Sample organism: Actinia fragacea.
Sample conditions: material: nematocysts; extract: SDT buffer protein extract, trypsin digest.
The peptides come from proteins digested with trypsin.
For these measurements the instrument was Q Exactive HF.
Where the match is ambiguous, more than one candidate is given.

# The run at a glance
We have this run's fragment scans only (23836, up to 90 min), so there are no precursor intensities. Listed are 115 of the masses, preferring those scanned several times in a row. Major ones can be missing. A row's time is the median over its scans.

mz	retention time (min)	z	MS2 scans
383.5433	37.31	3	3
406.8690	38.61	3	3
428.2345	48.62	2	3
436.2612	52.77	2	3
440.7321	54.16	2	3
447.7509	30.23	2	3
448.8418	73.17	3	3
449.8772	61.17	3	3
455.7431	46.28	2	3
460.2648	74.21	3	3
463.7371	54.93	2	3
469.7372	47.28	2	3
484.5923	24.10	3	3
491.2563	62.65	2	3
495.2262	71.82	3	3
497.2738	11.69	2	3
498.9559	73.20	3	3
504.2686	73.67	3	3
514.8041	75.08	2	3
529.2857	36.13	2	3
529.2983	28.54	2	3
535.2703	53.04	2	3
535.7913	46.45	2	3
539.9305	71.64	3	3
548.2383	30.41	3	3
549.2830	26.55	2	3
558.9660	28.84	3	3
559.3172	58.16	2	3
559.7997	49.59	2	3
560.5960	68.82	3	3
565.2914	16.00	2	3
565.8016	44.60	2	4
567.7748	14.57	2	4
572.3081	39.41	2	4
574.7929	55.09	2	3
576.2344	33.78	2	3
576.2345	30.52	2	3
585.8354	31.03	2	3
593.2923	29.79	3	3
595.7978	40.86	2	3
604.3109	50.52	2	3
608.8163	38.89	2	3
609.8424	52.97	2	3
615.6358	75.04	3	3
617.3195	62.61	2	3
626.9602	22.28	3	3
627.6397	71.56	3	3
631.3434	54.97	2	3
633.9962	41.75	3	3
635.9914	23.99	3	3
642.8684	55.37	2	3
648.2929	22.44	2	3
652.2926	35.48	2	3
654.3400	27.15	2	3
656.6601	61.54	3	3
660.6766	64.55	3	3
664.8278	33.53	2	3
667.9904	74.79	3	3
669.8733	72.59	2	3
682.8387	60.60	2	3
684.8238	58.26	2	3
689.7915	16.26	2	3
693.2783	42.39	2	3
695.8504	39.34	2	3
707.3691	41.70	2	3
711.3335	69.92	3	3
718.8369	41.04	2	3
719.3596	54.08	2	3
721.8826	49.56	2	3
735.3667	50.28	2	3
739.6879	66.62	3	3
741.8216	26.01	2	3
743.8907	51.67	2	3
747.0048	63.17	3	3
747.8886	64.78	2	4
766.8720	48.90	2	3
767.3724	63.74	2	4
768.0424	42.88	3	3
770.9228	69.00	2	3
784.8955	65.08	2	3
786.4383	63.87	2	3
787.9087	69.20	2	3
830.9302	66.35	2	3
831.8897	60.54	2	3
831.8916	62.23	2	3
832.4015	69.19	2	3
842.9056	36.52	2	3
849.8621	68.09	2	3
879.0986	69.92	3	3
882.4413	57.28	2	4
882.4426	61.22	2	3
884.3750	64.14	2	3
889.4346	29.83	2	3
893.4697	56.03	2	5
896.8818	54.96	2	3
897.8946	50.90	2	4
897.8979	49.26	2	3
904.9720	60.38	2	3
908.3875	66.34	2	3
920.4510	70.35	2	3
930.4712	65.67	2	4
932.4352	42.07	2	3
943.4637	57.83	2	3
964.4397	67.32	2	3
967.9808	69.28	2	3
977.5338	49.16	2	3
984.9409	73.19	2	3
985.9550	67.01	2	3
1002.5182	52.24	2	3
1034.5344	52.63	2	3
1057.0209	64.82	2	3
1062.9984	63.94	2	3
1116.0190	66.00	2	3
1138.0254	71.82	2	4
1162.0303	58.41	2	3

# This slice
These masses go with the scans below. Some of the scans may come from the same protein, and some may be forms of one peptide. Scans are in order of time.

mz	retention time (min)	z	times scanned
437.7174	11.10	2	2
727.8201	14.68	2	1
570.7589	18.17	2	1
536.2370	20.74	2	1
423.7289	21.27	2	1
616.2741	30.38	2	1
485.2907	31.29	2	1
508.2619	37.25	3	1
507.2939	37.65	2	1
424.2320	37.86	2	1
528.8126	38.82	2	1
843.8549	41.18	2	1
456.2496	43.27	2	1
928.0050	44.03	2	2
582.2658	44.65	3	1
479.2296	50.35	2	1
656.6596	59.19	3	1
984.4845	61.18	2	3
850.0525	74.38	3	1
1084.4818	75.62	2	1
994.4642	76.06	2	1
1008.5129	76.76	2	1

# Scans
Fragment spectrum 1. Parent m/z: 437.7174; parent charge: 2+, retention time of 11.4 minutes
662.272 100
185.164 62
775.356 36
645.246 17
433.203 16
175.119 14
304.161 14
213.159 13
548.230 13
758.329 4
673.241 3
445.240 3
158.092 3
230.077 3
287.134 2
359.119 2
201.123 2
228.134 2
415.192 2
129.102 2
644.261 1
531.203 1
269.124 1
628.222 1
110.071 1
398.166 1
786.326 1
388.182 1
Best hit: VLNDEER
Confidence: 99%
From: Catalase (LOC116300772, A0A6P8IFP3, Actinia tenebrosa)
Peak assignments:
* 158.092 = y1-NH3+
* 175.119 = y1+
* 185.164 = a2+
* 213.159 = b2+
* 228.134 = int. LN
* 230.077 = int. ND
* 287.134 = y2-NH3+
* 304.161 = y2+
* 359.119 = int. NDE
* 388.182 = y6++
* 415.192 = y3-H2O+
* 433.203 = y3+
* 531.203 = y4-NH3+
* 548.230 = y4+
* 644.261 = y5-H2O+
* 645.246 = y5-NH3+
* 662.272 = y5+
* 758.329 = y6-NH3+
* 775.356 = y6+

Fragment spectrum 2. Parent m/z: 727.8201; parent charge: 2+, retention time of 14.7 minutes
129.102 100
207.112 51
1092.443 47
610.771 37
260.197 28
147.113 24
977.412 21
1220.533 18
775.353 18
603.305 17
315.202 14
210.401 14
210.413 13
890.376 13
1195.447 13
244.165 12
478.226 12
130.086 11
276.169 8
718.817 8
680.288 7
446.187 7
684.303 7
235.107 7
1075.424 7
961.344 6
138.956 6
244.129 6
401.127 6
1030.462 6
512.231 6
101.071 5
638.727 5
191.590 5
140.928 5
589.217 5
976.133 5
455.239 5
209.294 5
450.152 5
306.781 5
Best hit: SFKDSDGDGNGDLK
Confidence: 99%
From: Neutral and basic amino acid transport protein rBAT-like (LOC116304662, A0A6P8ITS1, Actinia tenebrosa)
Peak assignments:
* 129.102 = y1-H2O+
* 130.086 = y1-NH3+
* 147.113 = y1+
* 207.112 = a2+
* 235.107 = b2+
* 244.129 = int. KD
* 260.197 = y2+
* 276.169 = int. FK
* 446.187 = int. KDSD
* 478.226 = b4+
* 589.217 = b12-H2O++
* 603.305 = y6+
* 610.771 = y12++
* 680.288 = b6+
* 684.303 = y13++
* 718.817 = precursor-H2O++
* 775.353 = y8+
* 890.376 = y9+
* 977.412 = y10+
* 1075.424 = y11-NH3+
* 1092.443 = y11+
* 1195.447 = b12+
* 1220.533 = y12+

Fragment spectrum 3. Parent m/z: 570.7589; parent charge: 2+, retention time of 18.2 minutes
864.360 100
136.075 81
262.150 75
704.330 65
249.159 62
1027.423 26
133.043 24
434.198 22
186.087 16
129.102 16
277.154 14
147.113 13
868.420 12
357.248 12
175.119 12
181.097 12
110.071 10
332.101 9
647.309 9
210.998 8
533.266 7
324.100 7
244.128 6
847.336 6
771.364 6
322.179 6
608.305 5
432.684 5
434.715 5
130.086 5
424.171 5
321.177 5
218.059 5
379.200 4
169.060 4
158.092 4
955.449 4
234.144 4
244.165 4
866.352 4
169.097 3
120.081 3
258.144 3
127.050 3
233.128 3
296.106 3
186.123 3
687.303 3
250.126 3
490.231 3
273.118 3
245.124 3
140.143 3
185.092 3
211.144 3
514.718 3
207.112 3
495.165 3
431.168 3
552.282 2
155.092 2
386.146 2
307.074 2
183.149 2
Best hit: IYC[Carbamidomethyl]GNVGDSR
Confidence: 99%
From: protein-serine/threonine phosphatase (LOC116287342, A0A6P8HB30, Actinia tenebrosa)
Peak assignments:
* 133.043 = imm. C(cam)
* 136.075 = imm. Y
* 158.092 = y1-NH3+
* 175.119 = y1+
* 218.059 = int. C[Carbamidomethyl]G
* 245.124 = y2-NH3+
* 249.159 = a2+
* 262.150 = y2+
* 277.154 = b2+
* 296.106 = int. YC[Carbamidomethyl]-CO
* 324.100 = int. YC[Carbamidomethyl]
* 332.101 = int. C[Carbamidomethyl]GN
* 424.171 = y8-NH3++
* 431.168 = int. C[Carbamidomethyl]GNV
* 432.684 = y8++
* 434.198 = y4+
* 495.165 = int. YC[Carbamidomethyl]GN
* 533.266 = y5+
* 647.309 = y6+
* 687.303 = y7-NH3+
* 704.330 = y7+
* 847.336 = y8-NH3+
* 864.360 = y8+
* 1027.423 = y9+
Further peaks fit a co-eluting peptide: ANSPYTQTMK, 2+, precursor 570.77. Ions: y1+ 147.113, b2+ 186.087, b3+ 273.118, y3+ 379.200, y5+ 608.305, y6+ 771.364, y7+ 868.420, y8+ 955.449

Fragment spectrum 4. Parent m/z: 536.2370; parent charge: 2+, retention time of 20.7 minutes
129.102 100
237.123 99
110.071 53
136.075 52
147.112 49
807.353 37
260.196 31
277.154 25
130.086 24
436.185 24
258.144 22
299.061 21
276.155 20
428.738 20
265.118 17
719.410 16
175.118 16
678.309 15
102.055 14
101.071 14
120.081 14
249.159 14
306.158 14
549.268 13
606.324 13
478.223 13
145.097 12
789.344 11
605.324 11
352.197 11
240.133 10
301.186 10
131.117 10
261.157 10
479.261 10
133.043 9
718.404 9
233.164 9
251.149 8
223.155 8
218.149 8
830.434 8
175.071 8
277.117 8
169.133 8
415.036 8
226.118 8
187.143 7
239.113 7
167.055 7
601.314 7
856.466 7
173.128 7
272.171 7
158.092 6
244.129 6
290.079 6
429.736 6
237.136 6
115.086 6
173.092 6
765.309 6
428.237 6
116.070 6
Best hit: TYEELC[Carbamidomethyl]EK
Confidence: 99%
From: protein-serine/threonine phosphatase (LOC116287342, A0A6P8HB30, Actinia tenebrosa)
Peak assignments:
* 102.055 = imm. E
* 129.102 = y1-H2O+
* 130.086 = y1-NH3+
* 133.043 = imm. C(cam)
* 136.075 = imm. Y
* 147.112 = y1+
* 237.123 = a2+
* 258.144 = y2-H2O+
* 265.118 = b2+
* 276.155 = y2+
* 436.185 = y3+
* 549.268 = y4+
* 678.309 = y5+
* 789.344 = y6-H2O+
* 807.353 = y6+

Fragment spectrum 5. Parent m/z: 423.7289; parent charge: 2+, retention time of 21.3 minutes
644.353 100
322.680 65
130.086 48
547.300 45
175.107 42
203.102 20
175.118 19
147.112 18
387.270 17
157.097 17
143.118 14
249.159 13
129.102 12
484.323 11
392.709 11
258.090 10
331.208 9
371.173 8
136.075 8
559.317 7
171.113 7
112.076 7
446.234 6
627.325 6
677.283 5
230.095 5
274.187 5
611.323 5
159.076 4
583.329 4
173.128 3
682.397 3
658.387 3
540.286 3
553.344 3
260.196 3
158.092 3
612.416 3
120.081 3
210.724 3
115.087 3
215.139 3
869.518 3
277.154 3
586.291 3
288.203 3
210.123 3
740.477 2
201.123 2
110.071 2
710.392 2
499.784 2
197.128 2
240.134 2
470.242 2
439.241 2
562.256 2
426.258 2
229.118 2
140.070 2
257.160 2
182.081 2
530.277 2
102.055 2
Best hit: TTPC[Carbamidomethyl]LVR
Confidence: 99%
From: Catalase (LOC116300772, A0A6P8IFP3, Actinia tenebrosa)
Peak assignments:
* 158.092 = y1-NH3+
* 175.107 = a2+
* 175.118 = y1+
* 203.102 = b2+
* 230.095 = int. PC[Carbamidomethyl]-CO
* 257.160 = y2-NH3+
* 258.090 = int. PC[Carbamidomethyl]
* 274.187 = y2+
* 322.680 = y5++
* 371.173 = int. PC[Carbamidomethyl]L
* 387.270 = y3+
* 470.242 = int. PC[Carbamidomethyl]LV
* 530.277 = y4-NH3+
* 547.300 = y4+
* 627.325 = y5-NH3+
* 644.353 = y5+
Further peaks fit a co-eluting peptide: RPGQTAVIDGVR, 3+, precursor 423.57. Ions: y3+ 331.208, b4+ 439.241, y4+ 446.234, b5+ 540.286, y5+ 559.317, b6+ 611.323, y6+ 658.387, b7+ 710.392

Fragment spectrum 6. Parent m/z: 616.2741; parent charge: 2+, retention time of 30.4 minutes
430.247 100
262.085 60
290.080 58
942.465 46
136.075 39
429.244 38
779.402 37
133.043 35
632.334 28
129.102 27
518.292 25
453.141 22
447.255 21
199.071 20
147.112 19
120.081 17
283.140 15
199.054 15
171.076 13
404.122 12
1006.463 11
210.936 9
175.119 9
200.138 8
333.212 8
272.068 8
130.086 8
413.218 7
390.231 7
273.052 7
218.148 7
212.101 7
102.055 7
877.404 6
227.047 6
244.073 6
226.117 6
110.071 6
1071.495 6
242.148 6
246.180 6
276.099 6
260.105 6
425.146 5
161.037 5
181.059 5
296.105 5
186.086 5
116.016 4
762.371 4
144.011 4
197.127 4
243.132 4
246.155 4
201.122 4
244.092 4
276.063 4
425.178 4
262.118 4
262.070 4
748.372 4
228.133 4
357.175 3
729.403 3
Best hit: C[Carbamidomethyl]EYFNAGGSVK
Confidence: 99%
From: Cystathionine beta-synthase (LOC116305218, A0A6P8IUH2, Actinia tenebrosa)
Peak assignments:
* 102.055 = imm. E
* 120.081 = imm. F
* 129.102 = y1-H2O+
* 130.086 = y1-NH3+
* 133.043 = a1+
* 136.075 = imm. Y
* 147.112 = y1+
* 186.086 = int. NA
* 246.180 = y2+
* 262.085 = a2+
* 262.118 = int. FN
* 272.068 = b2-H2O+
* 290.080 = b2+
* 333.212 = y3+
* 390.231 = y4+
* 425.146 = a3+
* 425.178 = int. YFN
* 429.244 = y5-H2O+
* 447.255 = y5+
* 453.141 = b3+
* 518.292 = y6+
* 632.334 = y7+
* 762.371 = y8-NH3+
* 779.402 = y8+
* 942.465 = y9+

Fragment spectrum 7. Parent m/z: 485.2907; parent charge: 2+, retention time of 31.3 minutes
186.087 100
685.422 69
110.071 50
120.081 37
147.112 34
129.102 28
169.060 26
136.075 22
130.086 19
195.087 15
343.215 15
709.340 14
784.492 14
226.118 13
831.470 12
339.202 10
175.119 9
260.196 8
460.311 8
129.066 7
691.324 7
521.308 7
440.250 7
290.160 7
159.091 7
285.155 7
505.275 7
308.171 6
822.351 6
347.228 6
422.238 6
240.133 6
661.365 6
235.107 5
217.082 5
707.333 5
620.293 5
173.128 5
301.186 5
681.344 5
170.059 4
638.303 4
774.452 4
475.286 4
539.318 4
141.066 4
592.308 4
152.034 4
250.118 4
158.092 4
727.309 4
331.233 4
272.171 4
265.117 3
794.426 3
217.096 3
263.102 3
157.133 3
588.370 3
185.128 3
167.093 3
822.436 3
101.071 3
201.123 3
Best hit: GQVPQLTVK
Confidence: 99%
From: Uncharacterized protein LOC116306788 (LOC116306788, A0A6P8IZY1, Actinia tenebrosa)
Peak assignments:
* 101.071 = imm. Q
* 129.102 = y1-H2O+
* 130.086 = y1-NH3+
* 147.112 = y1+
* 158.092 = a2+
* 169.060 = b2-NH3+
* 173.128 = int. TV-CO
* 186.087 = b2+
* 201.123 = int. TV
* 226.118 = int. PQ
* 285.155 = b3+
* 339.202 = int. PQL
* 343.215 = y6++
* 347.228 = y3+
* 440.250 = int. PQLT
* 460.311 = y4+
* 539.318 = int. PQLTV
* 588.370 = y5+
* 685.422 = y6+
* 784.492 = y7+
Further peaks fit a co-eluting peptide: HGLWGSALK, 2+, precursor 484.77. Ions: b2+ 195.087, y2+ 260.196, b3+ 308.171, y3+ 331.233, y5+ 475.286, b6+ 638.303, y6+ 661.365, b7+ 709.340, y7+ 774.452, y8+ 831.470

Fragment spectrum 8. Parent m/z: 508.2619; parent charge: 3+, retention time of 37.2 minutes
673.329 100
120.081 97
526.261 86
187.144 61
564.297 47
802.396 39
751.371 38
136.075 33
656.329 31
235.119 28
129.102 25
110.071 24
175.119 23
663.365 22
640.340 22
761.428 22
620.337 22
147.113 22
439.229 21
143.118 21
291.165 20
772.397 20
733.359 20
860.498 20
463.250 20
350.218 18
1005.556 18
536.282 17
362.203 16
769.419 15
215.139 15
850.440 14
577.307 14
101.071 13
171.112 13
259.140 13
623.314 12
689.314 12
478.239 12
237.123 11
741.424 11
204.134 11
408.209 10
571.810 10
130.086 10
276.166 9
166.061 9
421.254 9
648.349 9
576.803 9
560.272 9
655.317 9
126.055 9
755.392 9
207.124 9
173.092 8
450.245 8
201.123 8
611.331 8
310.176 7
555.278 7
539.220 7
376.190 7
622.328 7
Best hit: unidentified

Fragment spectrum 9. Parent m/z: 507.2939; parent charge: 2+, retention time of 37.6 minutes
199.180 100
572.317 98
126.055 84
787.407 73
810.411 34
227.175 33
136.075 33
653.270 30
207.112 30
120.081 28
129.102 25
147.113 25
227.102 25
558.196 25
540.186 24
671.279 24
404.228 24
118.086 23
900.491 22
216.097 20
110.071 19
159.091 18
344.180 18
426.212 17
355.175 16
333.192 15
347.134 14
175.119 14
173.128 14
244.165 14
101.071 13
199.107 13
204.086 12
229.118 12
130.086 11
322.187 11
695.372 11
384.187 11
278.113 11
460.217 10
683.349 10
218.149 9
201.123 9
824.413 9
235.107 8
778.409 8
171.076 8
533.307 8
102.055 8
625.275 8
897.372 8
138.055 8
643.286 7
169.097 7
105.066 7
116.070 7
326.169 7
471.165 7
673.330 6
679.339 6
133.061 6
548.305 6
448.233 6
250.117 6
Best hit: ILSQPAWAK
Confidence: 99%
From: protein-serine/threonine phosphatase (LOC116287342, A0A6P8HB30, Actinia tenebrosa)
Peak assignments:
* 101.071 = imm. Q
* 129.102 = y1-H2O+
* 130.086 = y1-NH3+
* 147.113 = y1+
* 159.091 = imm. W
* 199.180 = a2+
* 201.123 = y2-NH3+
* 218.149 = y2+
* 227.175 = b2+
* 355.175 = int. PAW
* 384.187 = int. SQPA
* 404.228 = y3+
* 426.212 = int. PAWA
* 572.317 = y5+
* 683.349 = y6-NH3+
* 787.407 = y7+
* 900.491 = y8+

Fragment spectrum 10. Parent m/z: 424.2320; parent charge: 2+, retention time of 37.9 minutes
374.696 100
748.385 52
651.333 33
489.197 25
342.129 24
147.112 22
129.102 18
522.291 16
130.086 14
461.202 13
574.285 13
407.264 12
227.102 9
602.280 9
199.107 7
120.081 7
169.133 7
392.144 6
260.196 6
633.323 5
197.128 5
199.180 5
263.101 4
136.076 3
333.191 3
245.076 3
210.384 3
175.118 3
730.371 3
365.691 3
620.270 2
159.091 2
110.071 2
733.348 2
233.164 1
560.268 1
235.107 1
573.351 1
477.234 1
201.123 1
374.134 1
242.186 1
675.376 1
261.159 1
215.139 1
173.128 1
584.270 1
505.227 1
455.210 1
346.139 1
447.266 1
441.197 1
Best hit: VPEDFLK
Confidence: 99%
From: L-dopachrome isomerase (LOC116288847, A0A6P8HG44, Actinia tenebrosa)
Peak assignments:
* 120.081 = imm. F
* 129.102 = y1-H2O+
* 130.086 = y1-NH3+
* 147.112 = y1+
* 169.133 = a2+
* 197.128 = b2+
* 199.107 = int. PE-CO
* 227.102 = int. PE
* 233.164 = int. FL-CO
* 235.107 = int. DF-CO
* 242.186 = y2-H2O+
* 245.076 = int. ED
* 260.196 = y2+
* 261.159 = int. FL
* 263.101 = int. DF
* 342.129 = int. PED
* 365.691 = y6-H2O++
* 374.134 = int. EDF-H2O
* 374.696 = y6++
* 392.144 = int. EDF
* 407.264 = y3+
* 441.197 = b4+
* 489.197 = int. PEDF
* 505.227 = int. EDFL
* 522.291 = y4+
* 602.280 = int. PEDFL
* 633.323 = y5-H2O+
* 651.333 = y5+
* 730.371 = y6-H2O+
* 748.385 = y6+

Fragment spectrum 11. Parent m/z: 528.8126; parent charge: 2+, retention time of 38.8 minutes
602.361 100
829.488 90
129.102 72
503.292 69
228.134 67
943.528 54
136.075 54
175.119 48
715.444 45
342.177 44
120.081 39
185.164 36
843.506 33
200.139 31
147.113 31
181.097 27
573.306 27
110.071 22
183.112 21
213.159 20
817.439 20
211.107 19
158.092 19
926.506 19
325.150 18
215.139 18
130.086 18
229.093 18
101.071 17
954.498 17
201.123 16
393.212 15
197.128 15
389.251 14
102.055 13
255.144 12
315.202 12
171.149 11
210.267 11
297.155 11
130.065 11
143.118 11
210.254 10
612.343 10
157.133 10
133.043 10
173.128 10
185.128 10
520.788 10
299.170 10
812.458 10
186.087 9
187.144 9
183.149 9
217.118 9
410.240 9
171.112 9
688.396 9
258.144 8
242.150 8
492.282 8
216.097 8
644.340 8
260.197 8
Best hit: INNLVNTLR
Confidence: 99%
From: F-actin-uncapping protein LRRC16A-like isoform X1 (LOC116297813, A0A6P8I388, Actinia tenebrosa)
Peak assignments:
* 158.092 = y1-NH3+
* 175.119 = y1+
* 185.164 = int. LV-CO
* 187.144 = int. TL-CO
* 197.128 = int. TL-H2O
* 200.139 = a2+
* 211.107 = b2-NH3+
* 213.159 = int. LV
* 215.139 = int. TL
* 216.097 = int. NT
* 228.134 = b2+
* 229.093 = int. NN
* 325.150 = b3-NH3+
* 342.177 = b3+
* 389.251 = y3+
* 503.292 = y4+
* 602.361 = y5+
* 715.444 = y6+
* 812.458 = y7-NH3+
* 829.488 = y7+
* 926.506 = y8-NH3+
* 943.528 = y8+

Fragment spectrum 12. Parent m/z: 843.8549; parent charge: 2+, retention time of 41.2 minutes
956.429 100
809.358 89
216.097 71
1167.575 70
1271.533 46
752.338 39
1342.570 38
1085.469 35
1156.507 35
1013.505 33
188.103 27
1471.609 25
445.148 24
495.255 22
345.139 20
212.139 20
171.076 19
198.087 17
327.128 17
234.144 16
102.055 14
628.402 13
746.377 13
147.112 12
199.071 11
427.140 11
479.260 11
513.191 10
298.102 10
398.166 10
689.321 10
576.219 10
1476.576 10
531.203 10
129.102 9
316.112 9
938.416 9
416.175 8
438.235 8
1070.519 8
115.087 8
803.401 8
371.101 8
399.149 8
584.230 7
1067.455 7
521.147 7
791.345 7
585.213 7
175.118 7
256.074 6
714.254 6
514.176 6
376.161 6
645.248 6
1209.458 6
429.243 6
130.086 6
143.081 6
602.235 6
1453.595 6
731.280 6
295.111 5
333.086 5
Best hit: NTEADAEFGPC[Carbamidomethyl]GGFSK
Confidence: 99%
From: F-actin-uncapping protein LRRC16A-like isoform X1 (LOC116297813, A0A6P8I388, Actinia tenebrosa)
Peak assignments:
* 102.055 = imm. E
* 129.102 = y1-H2O+
* 130.086 = y1-NH3+
* 147.112 = y1+
* 188.103 = a2+
* 198.087 = b2-H2O+
* 199.071 = b2-NH3+
* 216.097 = b2+
* 234.144 = y2+
* 298.102 = int. EAD-H2O
* 316.112 = int. EAD
* 327.128 = b3-H2O+
* 345.139 = b3+
* 398.166 = b4-H2O+
* 399.149 = b4-NH3+
* 416.175 = b4+
* 438.235 = y4+
* 495.255 = y5+
* 513.191 = b5-H2O+
* 514.176 = b5-NH3+
* 531.203 = b5+
* 584.230 = b6-H2O+
* 585.213 = b6-NH3+
* 602.235 = b6+
* 714.254 = b7-NH3+
* 731.280 = b7+
* 752.338 = y7+
* 791.345 = y8-H2O+
* 809.358 = y8+
* 938.416 = y9-H2O+
* 956.429 = y9+
* 1067.455 = y10-H2O+
* 1085.469 = y10+
* 1156.507 = y11+
* 1271.533 = y12+
* 1342.570 = y13+
* 1471.609 = y14+

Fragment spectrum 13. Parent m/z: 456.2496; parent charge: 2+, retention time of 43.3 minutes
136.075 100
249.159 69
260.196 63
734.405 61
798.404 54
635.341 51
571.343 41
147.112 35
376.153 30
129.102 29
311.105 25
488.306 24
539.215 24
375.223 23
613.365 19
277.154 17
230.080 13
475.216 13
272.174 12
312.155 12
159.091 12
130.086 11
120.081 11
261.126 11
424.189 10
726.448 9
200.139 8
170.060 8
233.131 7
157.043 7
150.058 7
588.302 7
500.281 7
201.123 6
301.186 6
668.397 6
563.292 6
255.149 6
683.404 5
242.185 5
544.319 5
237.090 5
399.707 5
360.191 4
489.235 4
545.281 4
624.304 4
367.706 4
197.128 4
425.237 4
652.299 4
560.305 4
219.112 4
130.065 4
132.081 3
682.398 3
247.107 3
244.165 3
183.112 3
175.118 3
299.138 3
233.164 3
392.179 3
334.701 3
Best hit: YIDM[Oxidation]LLK
Confidence: 90%
Runners-up: IYDM[Oxidation]LLK (5%)
The peaks leave doubt about the order of one residue pair.
From: guanylate cyclase (LOC116304706, A0A6P8ITT8, Actinia tenebrosa)
Peak assignments (top candidate):
* 129.102 = y1-H2O+
* 130.086 = y1-NH3+
* 136.075 = imm. Y
* 147.112 = y1+
* 242.185 = y2-H2O+
* 249.159 = a2+
* 260.196 = y2+
* 277.154 = b2+
* 376.153 = int. IDM[Oxidation]
* 392.179 = b3+
* 475.216 = b4-CH4SO+
* 489.235 = int. IDM[Oxidation]L
* 539.215 = b4+
* 571.343 = y5-CH4SO+
* 588.302 = b5-CH4SO+
* 624.304 = a5+
* 635.341 = y5+
* 652.299 = b5+

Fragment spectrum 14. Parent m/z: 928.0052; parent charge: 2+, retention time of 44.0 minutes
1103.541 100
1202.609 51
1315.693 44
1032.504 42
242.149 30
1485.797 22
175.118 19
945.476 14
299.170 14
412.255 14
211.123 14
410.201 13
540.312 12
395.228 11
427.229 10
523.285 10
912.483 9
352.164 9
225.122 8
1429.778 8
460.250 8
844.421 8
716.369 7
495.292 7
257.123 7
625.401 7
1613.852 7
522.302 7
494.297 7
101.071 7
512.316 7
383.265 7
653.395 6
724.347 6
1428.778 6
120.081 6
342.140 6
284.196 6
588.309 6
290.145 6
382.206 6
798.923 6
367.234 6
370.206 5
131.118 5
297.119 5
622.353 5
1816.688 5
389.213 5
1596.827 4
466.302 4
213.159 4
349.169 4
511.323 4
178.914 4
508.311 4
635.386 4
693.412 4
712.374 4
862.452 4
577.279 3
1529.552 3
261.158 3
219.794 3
Best hit: LQQGLLVASTQQQAVDR
Confidence: 99%
From: F-actin-uncapping protein LRRC16A-like isoform X1 (LOC116297813, A0A6P8I388, Actinia tenebrosa)
Peak assignments:
* 101.071 = imm. Q
* 175.118 = y1+
* 213.159 = int. LV
* 225.122 = b2-NH3+
* 242.149 = b2+
* 257.123 = int. QQ
* 284.196 = int. GLL
* 290.145 = y2+
* 299.170 = int. QGL
* 370.206 = b3+
* 383.265 = int. GLLV
* 389.213 = y3+
* 410.201 = b4-NH3+
* 412.255 = int. QGLL
* 427.229 = b4+
* 460.250 = y4+
* 512.316 = a5+
* 522.302 = b5-H2O+
* 523.285 = b5-NH3+
* 540.312 = b5+
* 588.309 = y5+
* 625.401 = a6+
* 635.386 = b6-H2O+
* 653.395 = b6+
* 716.369 = y6+
* 798.923 = y15-NH3++
* 844.421 = y7+
* 862.452 = y16-H2O++
* 945.476 = y8+
* 1032.504 = y9+
* 1103.541 = y10+
* 1202.609 = y11+
* 1315.693 = y12+
* 1428.778 = y13+
* 1429.778 = y13+ isotope
* 1485.797 = y14+
* 1596.827 = y15-NH3+
* 1613.852 = y15+

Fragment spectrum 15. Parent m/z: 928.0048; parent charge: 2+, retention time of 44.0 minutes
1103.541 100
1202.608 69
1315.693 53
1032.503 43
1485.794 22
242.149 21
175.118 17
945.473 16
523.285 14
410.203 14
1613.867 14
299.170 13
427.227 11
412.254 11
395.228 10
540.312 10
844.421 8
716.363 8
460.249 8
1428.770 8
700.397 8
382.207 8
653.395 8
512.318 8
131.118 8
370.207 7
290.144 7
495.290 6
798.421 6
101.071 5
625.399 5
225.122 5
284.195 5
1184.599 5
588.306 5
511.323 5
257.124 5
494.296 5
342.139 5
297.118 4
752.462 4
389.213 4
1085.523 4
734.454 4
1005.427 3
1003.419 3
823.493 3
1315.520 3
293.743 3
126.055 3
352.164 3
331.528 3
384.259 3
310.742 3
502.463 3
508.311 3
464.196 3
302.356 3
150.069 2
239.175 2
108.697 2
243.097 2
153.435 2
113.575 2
The same precursor as scan 14 and at about the same time. Recurring here: scan 14's y8+, y9+, y10+, y11+, y12+, y13+, y14+ and y15+.
Best hit: LQQGLLVASTQQQAVDR
Confidence: 99%
From: F-actin-uncapping protein LRRC16A-like isoform X1 (LOC116297813, A0A6P8I388, Actinia tenebrosa)
Peak assignments:
* 101.071 = imm. Q
* 175.118 = y1+
* 225.122 = b2-NH3+
* 242.149 = b2+
* 257.124 = int. QQ
* 284.195 = int. GLL
* 290.144 = y2+
* 299.170 = int. QGL
* 370.207 = b3+
* 389.213 = y3+
* 410.203 = b4-NH3+
* 412.254 = int. QGLL
* 427.227 = b4+
* 460.249 = y4+
* 512.318 = a5+
* 523.285 = b5-NH3+
* 540.312 = b5+
* 588.306 = y5+
* 625.399 = a6+
* 653.395 = b6+
* 716.363 = y6+
* 734.454 = b7-H2O+
* 752.462 = b7+
* 798.421 = y15-H2O++
* 823.493 = b8+
* 844.421 = y7+
* 945.473 = y8+
* 1032.503 = y9+
* 1085.523 = y10-H2O+
* 1103.541 = y10+
* 1184.599 = y11-H2O+
* 1202.608 = y11+
* 1315.693 = y12+
* 1428.770 = y13+
* 1485.794 = y14+
* 1613.867 = y15+

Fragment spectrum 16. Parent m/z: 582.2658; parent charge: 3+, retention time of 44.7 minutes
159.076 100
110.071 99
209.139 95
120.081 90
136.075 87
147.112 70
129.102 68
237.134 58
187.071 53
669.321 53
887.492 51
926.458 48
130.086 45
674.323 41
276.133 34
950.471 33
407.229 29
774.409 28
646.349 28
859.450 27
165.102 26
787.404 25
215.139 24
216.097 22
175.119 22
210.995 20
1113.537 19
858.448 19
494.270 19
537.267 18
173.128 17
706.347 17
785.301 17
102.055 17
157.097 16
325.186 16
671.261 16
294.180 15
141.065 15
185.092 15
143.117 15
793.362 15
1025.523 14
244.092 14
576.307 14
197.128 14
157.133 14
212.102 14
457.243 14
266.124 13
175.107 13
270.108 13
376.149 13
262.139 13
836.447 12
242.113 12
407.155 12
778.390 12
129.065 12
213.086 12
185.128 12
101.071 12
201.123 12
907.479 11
Best hit: DATTNEYYLHQFDK
Confidence: 99%
From: Neutral and basic amino acid transport protein rBAT-like (LOC116304662, A0A6P8ITS1, Actinia tenebrosa)
Peak assignments:
* 101.071 = imm. Q
* 102.055 = imm. E
* 110.071 = imm. H
* 120.081 = imm. F
* 129.102 = y1-H2O+
* 130.086 = y1-NH3+
* 136.075 = imm. Y
* 147.112 = y1+
* 159.076 = a2+
* 187.071 = b2+
* 262.139 = y2+
* 270.108 = b3-H2O+
* 407.155 = int. NEY
* 537.267 = y4+
* 674.323 = y5+
* 787.404 = y6+
* 950.471 = y7+
* 1113.537 = y8+

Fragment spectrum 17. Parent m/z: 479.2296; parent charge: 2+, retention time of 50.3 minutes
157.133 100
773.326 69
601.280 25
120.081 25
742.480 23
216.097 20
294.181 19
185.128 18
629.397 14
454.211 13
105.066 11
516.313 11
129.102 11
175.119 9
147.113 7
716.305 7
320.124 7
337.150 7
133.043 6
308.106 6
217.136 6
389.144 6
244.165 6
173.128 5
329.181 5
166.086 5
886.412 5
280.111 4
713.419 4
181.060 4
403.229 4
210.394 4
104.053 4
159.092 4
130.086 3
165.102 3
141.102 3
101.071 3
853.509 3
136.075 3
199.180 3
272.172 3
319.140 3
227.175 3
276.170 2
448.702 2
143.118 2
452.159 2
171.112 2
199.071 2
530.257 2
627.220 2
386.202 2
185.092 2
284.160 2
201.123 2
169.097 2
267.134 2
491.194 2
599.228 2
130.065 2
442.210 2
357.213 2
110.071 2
Best hit: ALGDFC[Carbamidomethyl]FK
Confidence: 99%
From: protein-serine/threonine phosphatase (LOC116287342, A0A6P8HB30, Actinia tenebrosa)
Peak assignments:
* 120.081 = imm. F
* 129.102 = y1-H2O+
* 130.086 = y1-NH3+
* 133.043 = imm. C(cam)
* 143.118 = int. LG-CO
* 147.113 = y1+
* 157.133 = a2+
* 171.112 = int. LG
* 185.128 = b2+
* 276.170 = y2-H2O+
* 280.111 = int. FC[Carbamidomethyl]-CO
* 294.181 = y2+
* 308.106 = int. FC[Carbamidomethyl]
* 320.124 = int. GDF
* 454.211 = y3+
* 601.280 = y4+
* 716.305 = y5+
* 773.326 = y6+
* 886.412 = y7+
Further peaks fit a co-eluting peptide: SQLLLLDR, 2+, precursor 479.29. Ions: y1+ 175.119, b2+ 216.097, b3+ 329.181, y3+ 403.229, y4+ 516.313, y5+ 629.397, y6+ 742.480

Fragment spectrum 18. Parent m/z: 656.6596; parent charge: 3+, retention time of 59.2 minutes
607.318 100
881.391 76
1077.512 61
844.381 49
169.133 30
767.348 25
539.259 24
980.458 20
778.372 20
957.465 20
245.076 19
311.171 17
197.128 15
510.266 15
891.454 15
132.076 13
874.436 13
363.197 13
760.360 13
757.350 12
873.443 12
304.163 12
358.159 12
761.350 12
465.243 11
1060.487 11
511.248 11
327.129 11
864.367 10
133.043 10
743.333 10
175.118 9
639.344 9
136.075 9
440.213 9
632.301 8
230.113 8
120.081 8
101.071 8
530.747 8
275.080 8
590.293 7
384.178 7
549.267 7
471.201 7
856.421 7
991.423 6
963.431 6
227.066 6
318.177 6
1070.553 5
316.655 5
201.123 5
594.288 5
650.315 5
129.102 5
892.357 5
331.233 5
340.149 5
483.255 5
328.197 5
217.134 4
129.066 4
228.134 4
Best hit: LGTNYTQLPVNC[Carbamidomethyl]PFSTR
Confidence: 99%
From: Catalase (LOC116300772, A0A6P8IFP3, Actinia tenebrosa)
Peak assignments:
* 101.071 = imm. Q
* 120.081 = imm. F
* 133.043 = imm. C(cam)
* 136.075 = imm. Y
* 169.133 = int. PV-CO
* 175.118 = y1+
* 197.128 = int. PV
* 230.113 = int. TQ
* 275.080 = int. NC[Carbamidomethyl]
* 304.163 = y5++
* 311.171 = int. PVN
* 363.197 = y3+
* 384.178 = y6++
* 471.201 = int. PVNC[Carbamidomethyl]
* 510.266 = y4+
* 530.747 = y9-NH3++
* 539.259 = y9++
* 549.267 = b5+
* 590.293 = y5-NH3+
* 607.318 = y5+
* 632.301 = b6-H2O+
* 650.315 = b6+
* 760.360 = b7-H2O+
* 761.350 = b7-NH3+
* 767.348 = y6+
* 778.372 = b7+
* 864.367 = y7-NH3+
* 873.443 = b8-H2O+
* 874.436 = b8-NH3+
* 881.391 = y7+
* 891.454 = b8+
* 963.431 = y8-NH3+
* 980.458 = y8+
* 1060.487 = y9-NH3+
* 1070.553 = b10-NH3+
* 1077.512 = y9+

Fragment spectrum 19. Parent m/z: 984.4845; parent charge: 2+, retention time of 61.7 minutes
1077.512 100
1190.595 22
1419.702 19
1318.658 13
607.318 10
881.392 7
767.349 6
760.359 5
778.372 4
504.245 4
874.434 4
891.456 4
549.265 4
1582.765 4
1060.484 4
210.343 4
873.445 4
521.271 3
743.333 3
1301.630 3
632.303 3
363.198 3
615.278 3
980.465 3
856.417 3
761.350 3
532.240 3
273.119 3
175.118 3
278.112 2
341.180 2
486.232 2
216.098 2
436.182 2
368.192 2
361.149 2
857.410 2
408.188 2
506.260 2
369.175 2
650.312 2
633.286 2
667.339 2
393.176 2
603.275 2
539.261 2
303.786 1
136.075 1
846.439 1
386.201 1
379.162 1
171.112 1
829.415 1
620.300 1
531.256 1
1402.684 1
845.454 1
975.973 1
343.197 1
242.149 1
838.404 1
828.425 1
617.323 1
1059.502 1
Same neutral mass as scan 18, in a different charge state, but 3 min later. Recurring here: that scan's y1+, y3+, y5+, y6+, y7+, y8+, y9+ and y9++.
Best hit: LGTNYTQLPVNC[Carbamidomethyl]PFSTR
Confidence: 99%
From: Catalase (LOC116300772, A0A6P8IFP3, Actinia tenebrosa)
Peak assignments:
* 136.075 = imm. Y
* 171.112 = b2+
* 175.118 = y1+
* 216.098 = int. TN
* 242.149 = int. QL
* 273.119 = int. GTN
* 278.112 = int. NY
* 343.197 = int. TQL
* 361.149 = int. TNY-H2O
* 363.198 = y3+
* 368.192 = b4-H2O+
* 369.175 = b4-NH3+
* 379.162 = int. TNY
* 386.201 = b4+
* 393.176 = int. YTQ
* 436.182 = int. GTNY
* 506.260 = int. YTQL
* 521.271 = a5+
* 531.256 = b5-H2O+
* 532.240 = b5-NH3+
* 539.261 = y9++
* 549.265 = b5+
* 607.318 = y5+
* 632.303 = b6-H2O+
* 633.286 = b6-NH3+
* 650.312 = b6+
* 760.359 = b7-H2O+
* 761.350 = b7-NH3+
* 767.349 = y6+
* 778.372 = b7+
* 873.445 = b8-H2O+
* 874.434 = b8-NH3+
* 881.392 = y7+
* 891.456 = b8+
* 975.973 = precursor-NH3++
* 980.465 = y8+
* 1059.502 = y9-H2O+
* 1060.484 = y9-NH3+
* 1077.512 = y9+
* 1190.595 = y10+
* 1301.630 = y11-NH3+
* 1318.658 = y11+
* 1402.684 = y12-NH3+
* 1419.702 = y12+
* 1582.765 = y13+

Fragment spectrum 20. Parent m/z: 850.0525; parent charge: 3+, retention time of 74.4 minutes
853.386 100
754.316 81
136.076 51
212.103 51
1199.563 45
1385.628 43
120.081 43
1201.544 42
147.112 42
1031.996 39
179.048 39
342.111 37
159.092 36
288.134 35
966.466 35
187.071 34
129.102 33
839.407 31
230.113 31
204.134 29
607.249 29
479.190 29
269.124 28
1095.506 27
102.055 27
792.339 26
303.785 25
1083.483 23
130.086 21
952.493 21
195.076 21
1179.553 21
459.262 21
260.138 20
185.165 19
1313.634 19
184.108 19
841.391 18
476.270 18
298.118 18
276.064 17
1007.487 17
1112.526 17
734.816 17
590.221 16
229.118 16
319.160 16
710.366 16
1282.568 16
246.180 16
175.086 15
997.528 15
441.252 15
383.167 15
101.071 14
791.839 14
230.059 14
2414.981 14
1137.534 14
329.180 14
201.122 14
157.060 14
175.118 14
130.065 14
Best hit: NPGNPLAHYD[Methyl]STAEEIAFQC[Carbamidomethyl]DGK
Confidence: 15%
Runners-up: NPGNPLAHYDSTAEE[Methyl]IAFQC[Carbamidomethyl]DGK (10%); NPGNPLAHYDSTAE[Methyl]EIAFQC[Carbamidomethyl]DGK (10%); something unlisted (65%)
The fragments leave the site open.
From: Cystathionine beta-synthase (LOC116305218, A0A6P8IUH2, Actinia tenebrosa), if the peptide is right
Peak assignments (top candidate):
* 101.071 = imm. Q
* 102.055 = imm. E
* 120.081 = imm. F
* 129.102 = y1-H2O+
* 130.086 = y1-NH3+
* 136.076 = imm. Y
* 147.112 = y1+
* 184.108 = a2+
* 195.076 = b2-NH3+
* 204.134 = y2+
* 212.103 = b2+
* 269.124 = b3+
* 319.160 = y3+
* 383.167 = b4+
* 479.190 = y4+
* 590.221 = y5-NH3+
* 607.249 = y5+
* 754.316 = y6+
* 853.386 = b16-H2O++
* 1083.483 = y19++

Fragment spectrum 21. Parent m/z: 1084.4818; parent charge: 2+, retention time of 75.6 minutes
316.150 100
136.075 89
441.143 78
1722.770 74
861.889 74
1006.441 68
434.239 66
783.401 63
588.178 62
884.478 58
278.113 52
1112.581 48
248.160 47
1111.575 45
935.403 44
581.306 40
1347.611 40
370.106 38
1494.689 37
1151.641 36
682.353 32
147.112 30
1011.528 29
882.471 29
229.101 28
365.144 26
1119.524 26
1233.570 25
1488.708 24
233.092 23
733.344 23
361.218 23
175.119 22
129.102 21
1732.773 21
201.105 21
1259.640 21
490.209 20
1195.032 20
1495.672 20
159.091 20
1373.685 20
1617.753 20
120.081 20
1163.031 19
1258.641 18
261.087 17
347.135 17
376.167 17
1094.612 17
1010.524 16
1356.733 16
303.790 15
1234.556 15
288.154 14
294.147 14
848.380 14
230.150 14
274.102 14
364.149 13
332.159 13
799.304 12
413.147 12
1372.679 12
Best hit: YNSADEDN[Deamidated]FTQVTTFWTK
Confidence: 90%
Runners-up: YNSADEDNFTQVTTFWTK as its M+1 isotope (5%)
From: Catalase (LOC116300772, A0A6P8IFP3, Actinia tenebrosa)
Peak assignments (top candidate):
* 120.081 = imm. F
* 129.102 = y1-H2O+
* 136.075 = imm. Y
* 147.112 = y1+
* 159.091 = imm. W
* 230.150 = y2-H2O+
* 248.160 = y2+
* 261.087 = b2-NH3+
* 274.102 = int. SAD
* 278.113 = b2+
* 347.135 = b3-H2O+
* 364.149 = int. N[Deamidated]FT
* 365.144 = b3+
* 434.239 = y3+
* 581.306 = y4+
* 682.353 = y5+
* 783.401 = y6+
* 882.471 = y7+
* 1010.524 = y8+
* 1111.575 = y9+
* 1112.581 = y9+ isotope
* 1258.641 = y10+
* 1259.640 = y10+ isotope
* 1488.708 = y12+
* 1732.773 = y14+

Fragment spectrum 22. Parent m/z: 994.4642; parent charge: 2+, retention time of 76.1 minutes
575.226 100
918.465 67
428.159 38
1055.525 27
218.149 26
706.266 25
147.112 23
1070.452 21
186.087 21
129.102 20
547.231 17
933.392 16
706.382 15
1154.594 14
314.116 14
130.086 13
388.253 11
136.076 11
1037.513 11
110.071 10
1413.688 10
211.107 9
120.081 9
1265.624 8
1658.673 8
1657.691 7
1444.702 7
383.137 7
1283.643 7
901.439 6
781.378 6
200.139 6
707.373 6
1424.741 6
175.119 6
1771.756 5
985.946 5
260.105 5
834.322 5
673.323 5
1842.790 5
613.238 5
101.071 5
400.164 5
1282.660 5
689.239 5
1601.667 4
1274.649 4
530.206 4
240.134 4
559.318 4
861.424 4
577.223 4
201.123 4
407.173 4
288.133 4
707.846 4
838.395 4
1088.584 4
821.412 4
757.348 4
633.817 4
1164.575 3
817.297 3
Best hit: C[Pyro-carbamidomethyl]VANFMQVHPDFGNGIAK
Confidence: 70%
Runners-up: something unlisted (30%)
From: Catalase (LOC116300772, A0A6P8IFP3, Actinia tenebrosa), if the peptide is right
Peak assignments:
* 101.071 = imm. Q
* 110.071 = imm. H
* 120.081 = imm. F
* 129.102 = y1-H2O+
* 130.086 = y1-NH3+
* 147.112 = y1+
* 186.087 = int. AN
* 200.139 = y2-H2O+
* 201.123 = y2-NH3+
* 218.149 = y2+
* 260.105 = int. MQ
* 314.116 = b3+
* 388.253 = y4+
* 400.164 = a4+
* 407.173 = int. FMQ
* 428.159 = b4+
* 547.231 = a5+
* 559.318 = y6+
* 575.226 = b5+
* 689.239 = b6-NH3+
* 706.266 = b6+
* 706.382 = y7+
* 817.297 = b7-NH3+
* 821.412 = y8+
* 834.322 = b7+
* 901.439 = y9-NH3+
* 918.465 = y9+
* 933.392 = b8+
* 985.946 = precursor-NH3++
* 1037.513 = y10-H2O+
* 1055.525 = y10+
* 1070.452 = b9+
* 1154.594 = y11+
* 1265.624 = y12-NH3+
* 1282.660 = y12+
* 1413.688 = y13+
* 1657.691 = b15+

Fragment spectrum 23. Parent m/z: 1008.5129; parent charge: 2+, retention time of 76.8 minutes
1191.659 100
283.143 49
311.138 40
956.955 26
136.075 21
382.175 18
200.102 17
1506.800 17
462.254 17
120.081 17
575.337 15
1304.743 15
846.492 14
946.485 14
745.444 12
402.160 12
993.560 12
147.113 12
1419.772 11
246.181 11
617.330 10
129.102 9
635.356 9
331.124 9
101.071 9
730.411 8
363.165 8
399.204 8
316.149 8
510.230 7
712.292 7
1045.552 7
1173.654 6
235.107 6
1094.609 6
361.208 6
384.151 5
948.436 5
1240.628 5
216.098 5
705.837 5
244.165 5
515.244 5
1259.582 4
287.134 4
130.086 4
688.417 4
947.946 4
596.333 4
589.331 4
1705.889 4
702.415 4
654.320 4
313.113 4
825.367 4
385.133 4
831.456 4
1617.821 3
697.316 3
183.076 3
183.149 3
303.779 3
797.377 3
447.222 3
Best hit: FYAQSDLPTFTGLITDVK
Confidence: 90%
From: Neutral and basic amino acid transport protein rBAT-like (LOC116304662, A0A6P8ITS1, Actinia tenebrosa)
Peak assignments:
* 101.071 = imm. Q
* 120.081 = imm. F
* 129.102 = y1-H2O+
* 130.086 = y1-NH3+
* 136.075 = imm. Y
* 147.113 = y1+
* 200.102 = int. AQ
* 216.098 = int. QS
* 235.107 = int. YA
* 246.181 = y2+
* 283.143 = a2+
* 287.134 = int. AQS
* 311.138 = b2+
* 313.113 = int. QSD-H2O
* 316.149 = int. SDL
* 331.124 = int. QSD
* 361.208 = y3+
* 363.165 = int. YAQ
* 382.175 = b3+
* 402.160 = int. AQSD
* 447.222 = int. PTFT
* 462.254 = y4+
* 510.230 = b4+
* 575.337 = y5+
* 596.333 = y11++
* 617.330 = int. PTFTGL
* 688.417 = y6+
* 712.292 = b6+
* 745.444 = y7+
* 846.492 = y8+
* 993.560 = y9+
* 1094.609 = y10+
* 1173.654 = y11-H2O+
* 1191.659 = y11+
* 1304.743 = y12+
* 1419.772 = y13+
* 1506.800 = y14+
* 1617.821 = y15-NH3+
* 1705.889 = y16+

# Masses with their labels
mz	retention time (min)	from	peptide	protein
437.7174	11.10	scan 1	VLNDEER	Catalase (A0A6P8IFP3)
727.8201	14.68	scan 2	SFKDSDGDGNGDLK	Neutral and basic amino acid transport protein rBAT-like (A0A6P8ITS1)
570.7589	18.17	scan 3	IYC[Carbamidomethyl]GNVGDSR	protein-serine/threonine phosphatase (A0A6P8HB30)
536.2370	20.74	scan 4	TYEELC[Carbamidomethyl]EK	protein-serine/threonine phosphatase (A0A6P8HB30)
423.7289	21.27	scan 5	TTPC[Carbamidomethyl]LVR	Catalase (A0A6P8IFP3)
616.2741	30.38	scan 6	C[Carbamidomethyl]EYFNAGGSVK	Cystathionine beta-synthase (A0A6P8IUH2)
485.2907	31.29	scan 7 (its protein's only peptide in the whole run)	GQVPQLTVK	Uncharacterized protein LOC116306788 (A0A6P8IZY1) (rests on one peptide)
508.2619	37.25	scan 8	not assigned	-
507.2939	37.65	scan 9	ILSQPAWAK	protein-serine/threonine phosphatase (A0A6P8HB30)
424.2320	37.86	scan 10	VPEDFLK	L-dopachrome isomerase (A0A6P8HG44)
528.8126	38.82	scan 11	INNLVNTLR	F-actin-uncapping protein LRRC16A-like isoform X1 (A0A6P8I388)
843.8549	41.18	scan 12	NTEADAEFGPC[Carbamidomethyl]GGFSK	F-actin-uncapping protein LRRC16A-like isoform X1 (A0A6P8I388)
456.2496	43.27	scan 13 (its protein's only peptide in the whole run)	YIDM[Oxidation]LLK	guanylate cyclase (A0A6P8ITT8) (rests on one peptide)
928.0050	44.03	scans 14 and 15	LQQGLLVASTQQQAVDR	F-actin-uncapping protein LRRC16A-like isoform X1 (A0A6P8I388)
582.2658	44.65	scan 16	DATTNEYYLHQFDK	Neutral and basic amino acid transport protein rBAT-like (A0A6P8ITS1)
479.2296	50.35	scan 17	ALGDFC[Carbamidomethyl]FK	protein-serine/threonine phosphatase (A0A6P8HB30)
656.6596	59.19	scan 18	LGTNYTQLPVNC[Carbamidomethyl]PFSTR	Catalase (A0A6P8IFP3)
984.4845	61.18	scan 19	LGTNYTQLPVNC[Carbamidomethyl]PFSTR	Catalase (A0A6P8IFP3)
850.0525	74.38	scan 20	NPGNPLAHYD[Methyl]STAEEIAFQC[Carbamidomethyl]DGK (only a guess)	Cystathionine beta-synthase (A0A6P8IUH2), if the peptide is right
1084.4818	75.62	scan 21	YNSADEDN[Deamidated]FTQVTTFWTK (modification uncertain)	Catalase (A0A6P8IFP3)
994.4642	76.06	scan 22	C[Pyro-carbamidomethyl]VANFMQVHPDFGNGIAK (uncertain)	Catalase (A0A6P8IFP3), if the peptide is right
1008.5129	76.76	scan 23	FYAQSDLPTFTGLITDVK	Neutral and basic amino acid transport protein rBAT-like (A0A6P8ITS1)

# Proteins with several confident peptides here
- Scans 1, 5, 18, 19 and 21: 4 peptides of Catalase (LOC116300772, A0A6P8IFP3, Actinia tenebrosa). These scans cover residues 103-109, 363-379 and 428-452 of its 509 residues. Scan 22 may belong here too.
- Scans 2, 16 and 23: 3 peptides of Neutral and basic amino acid transport protein rBAT-like (LOC116304662, A0A6P8ITS1, Actinia tenebrosa). These scans cover residues 94-107, 213-226 and 333-350 of its 568 residues.
- Scans 3, 4, 9 and 17: 4 peptides of protein-serine/threonine phosphatase (LOC116287342, A0A6P8HB30, Actinia tenebrosa). These scans cover residues 78-86, 129-138, 186-193 and 291-298 of its 318 residues.
- Scans 11, 12, 14 and 15: 3 peptides of F-actin-uncapping protein LRRC16A-like isoform X1 (LOC116297813, A0A6P8I388, Actinia tenebrosa). These scans cover residues 144-168 and 693-709 of its 1673 residues.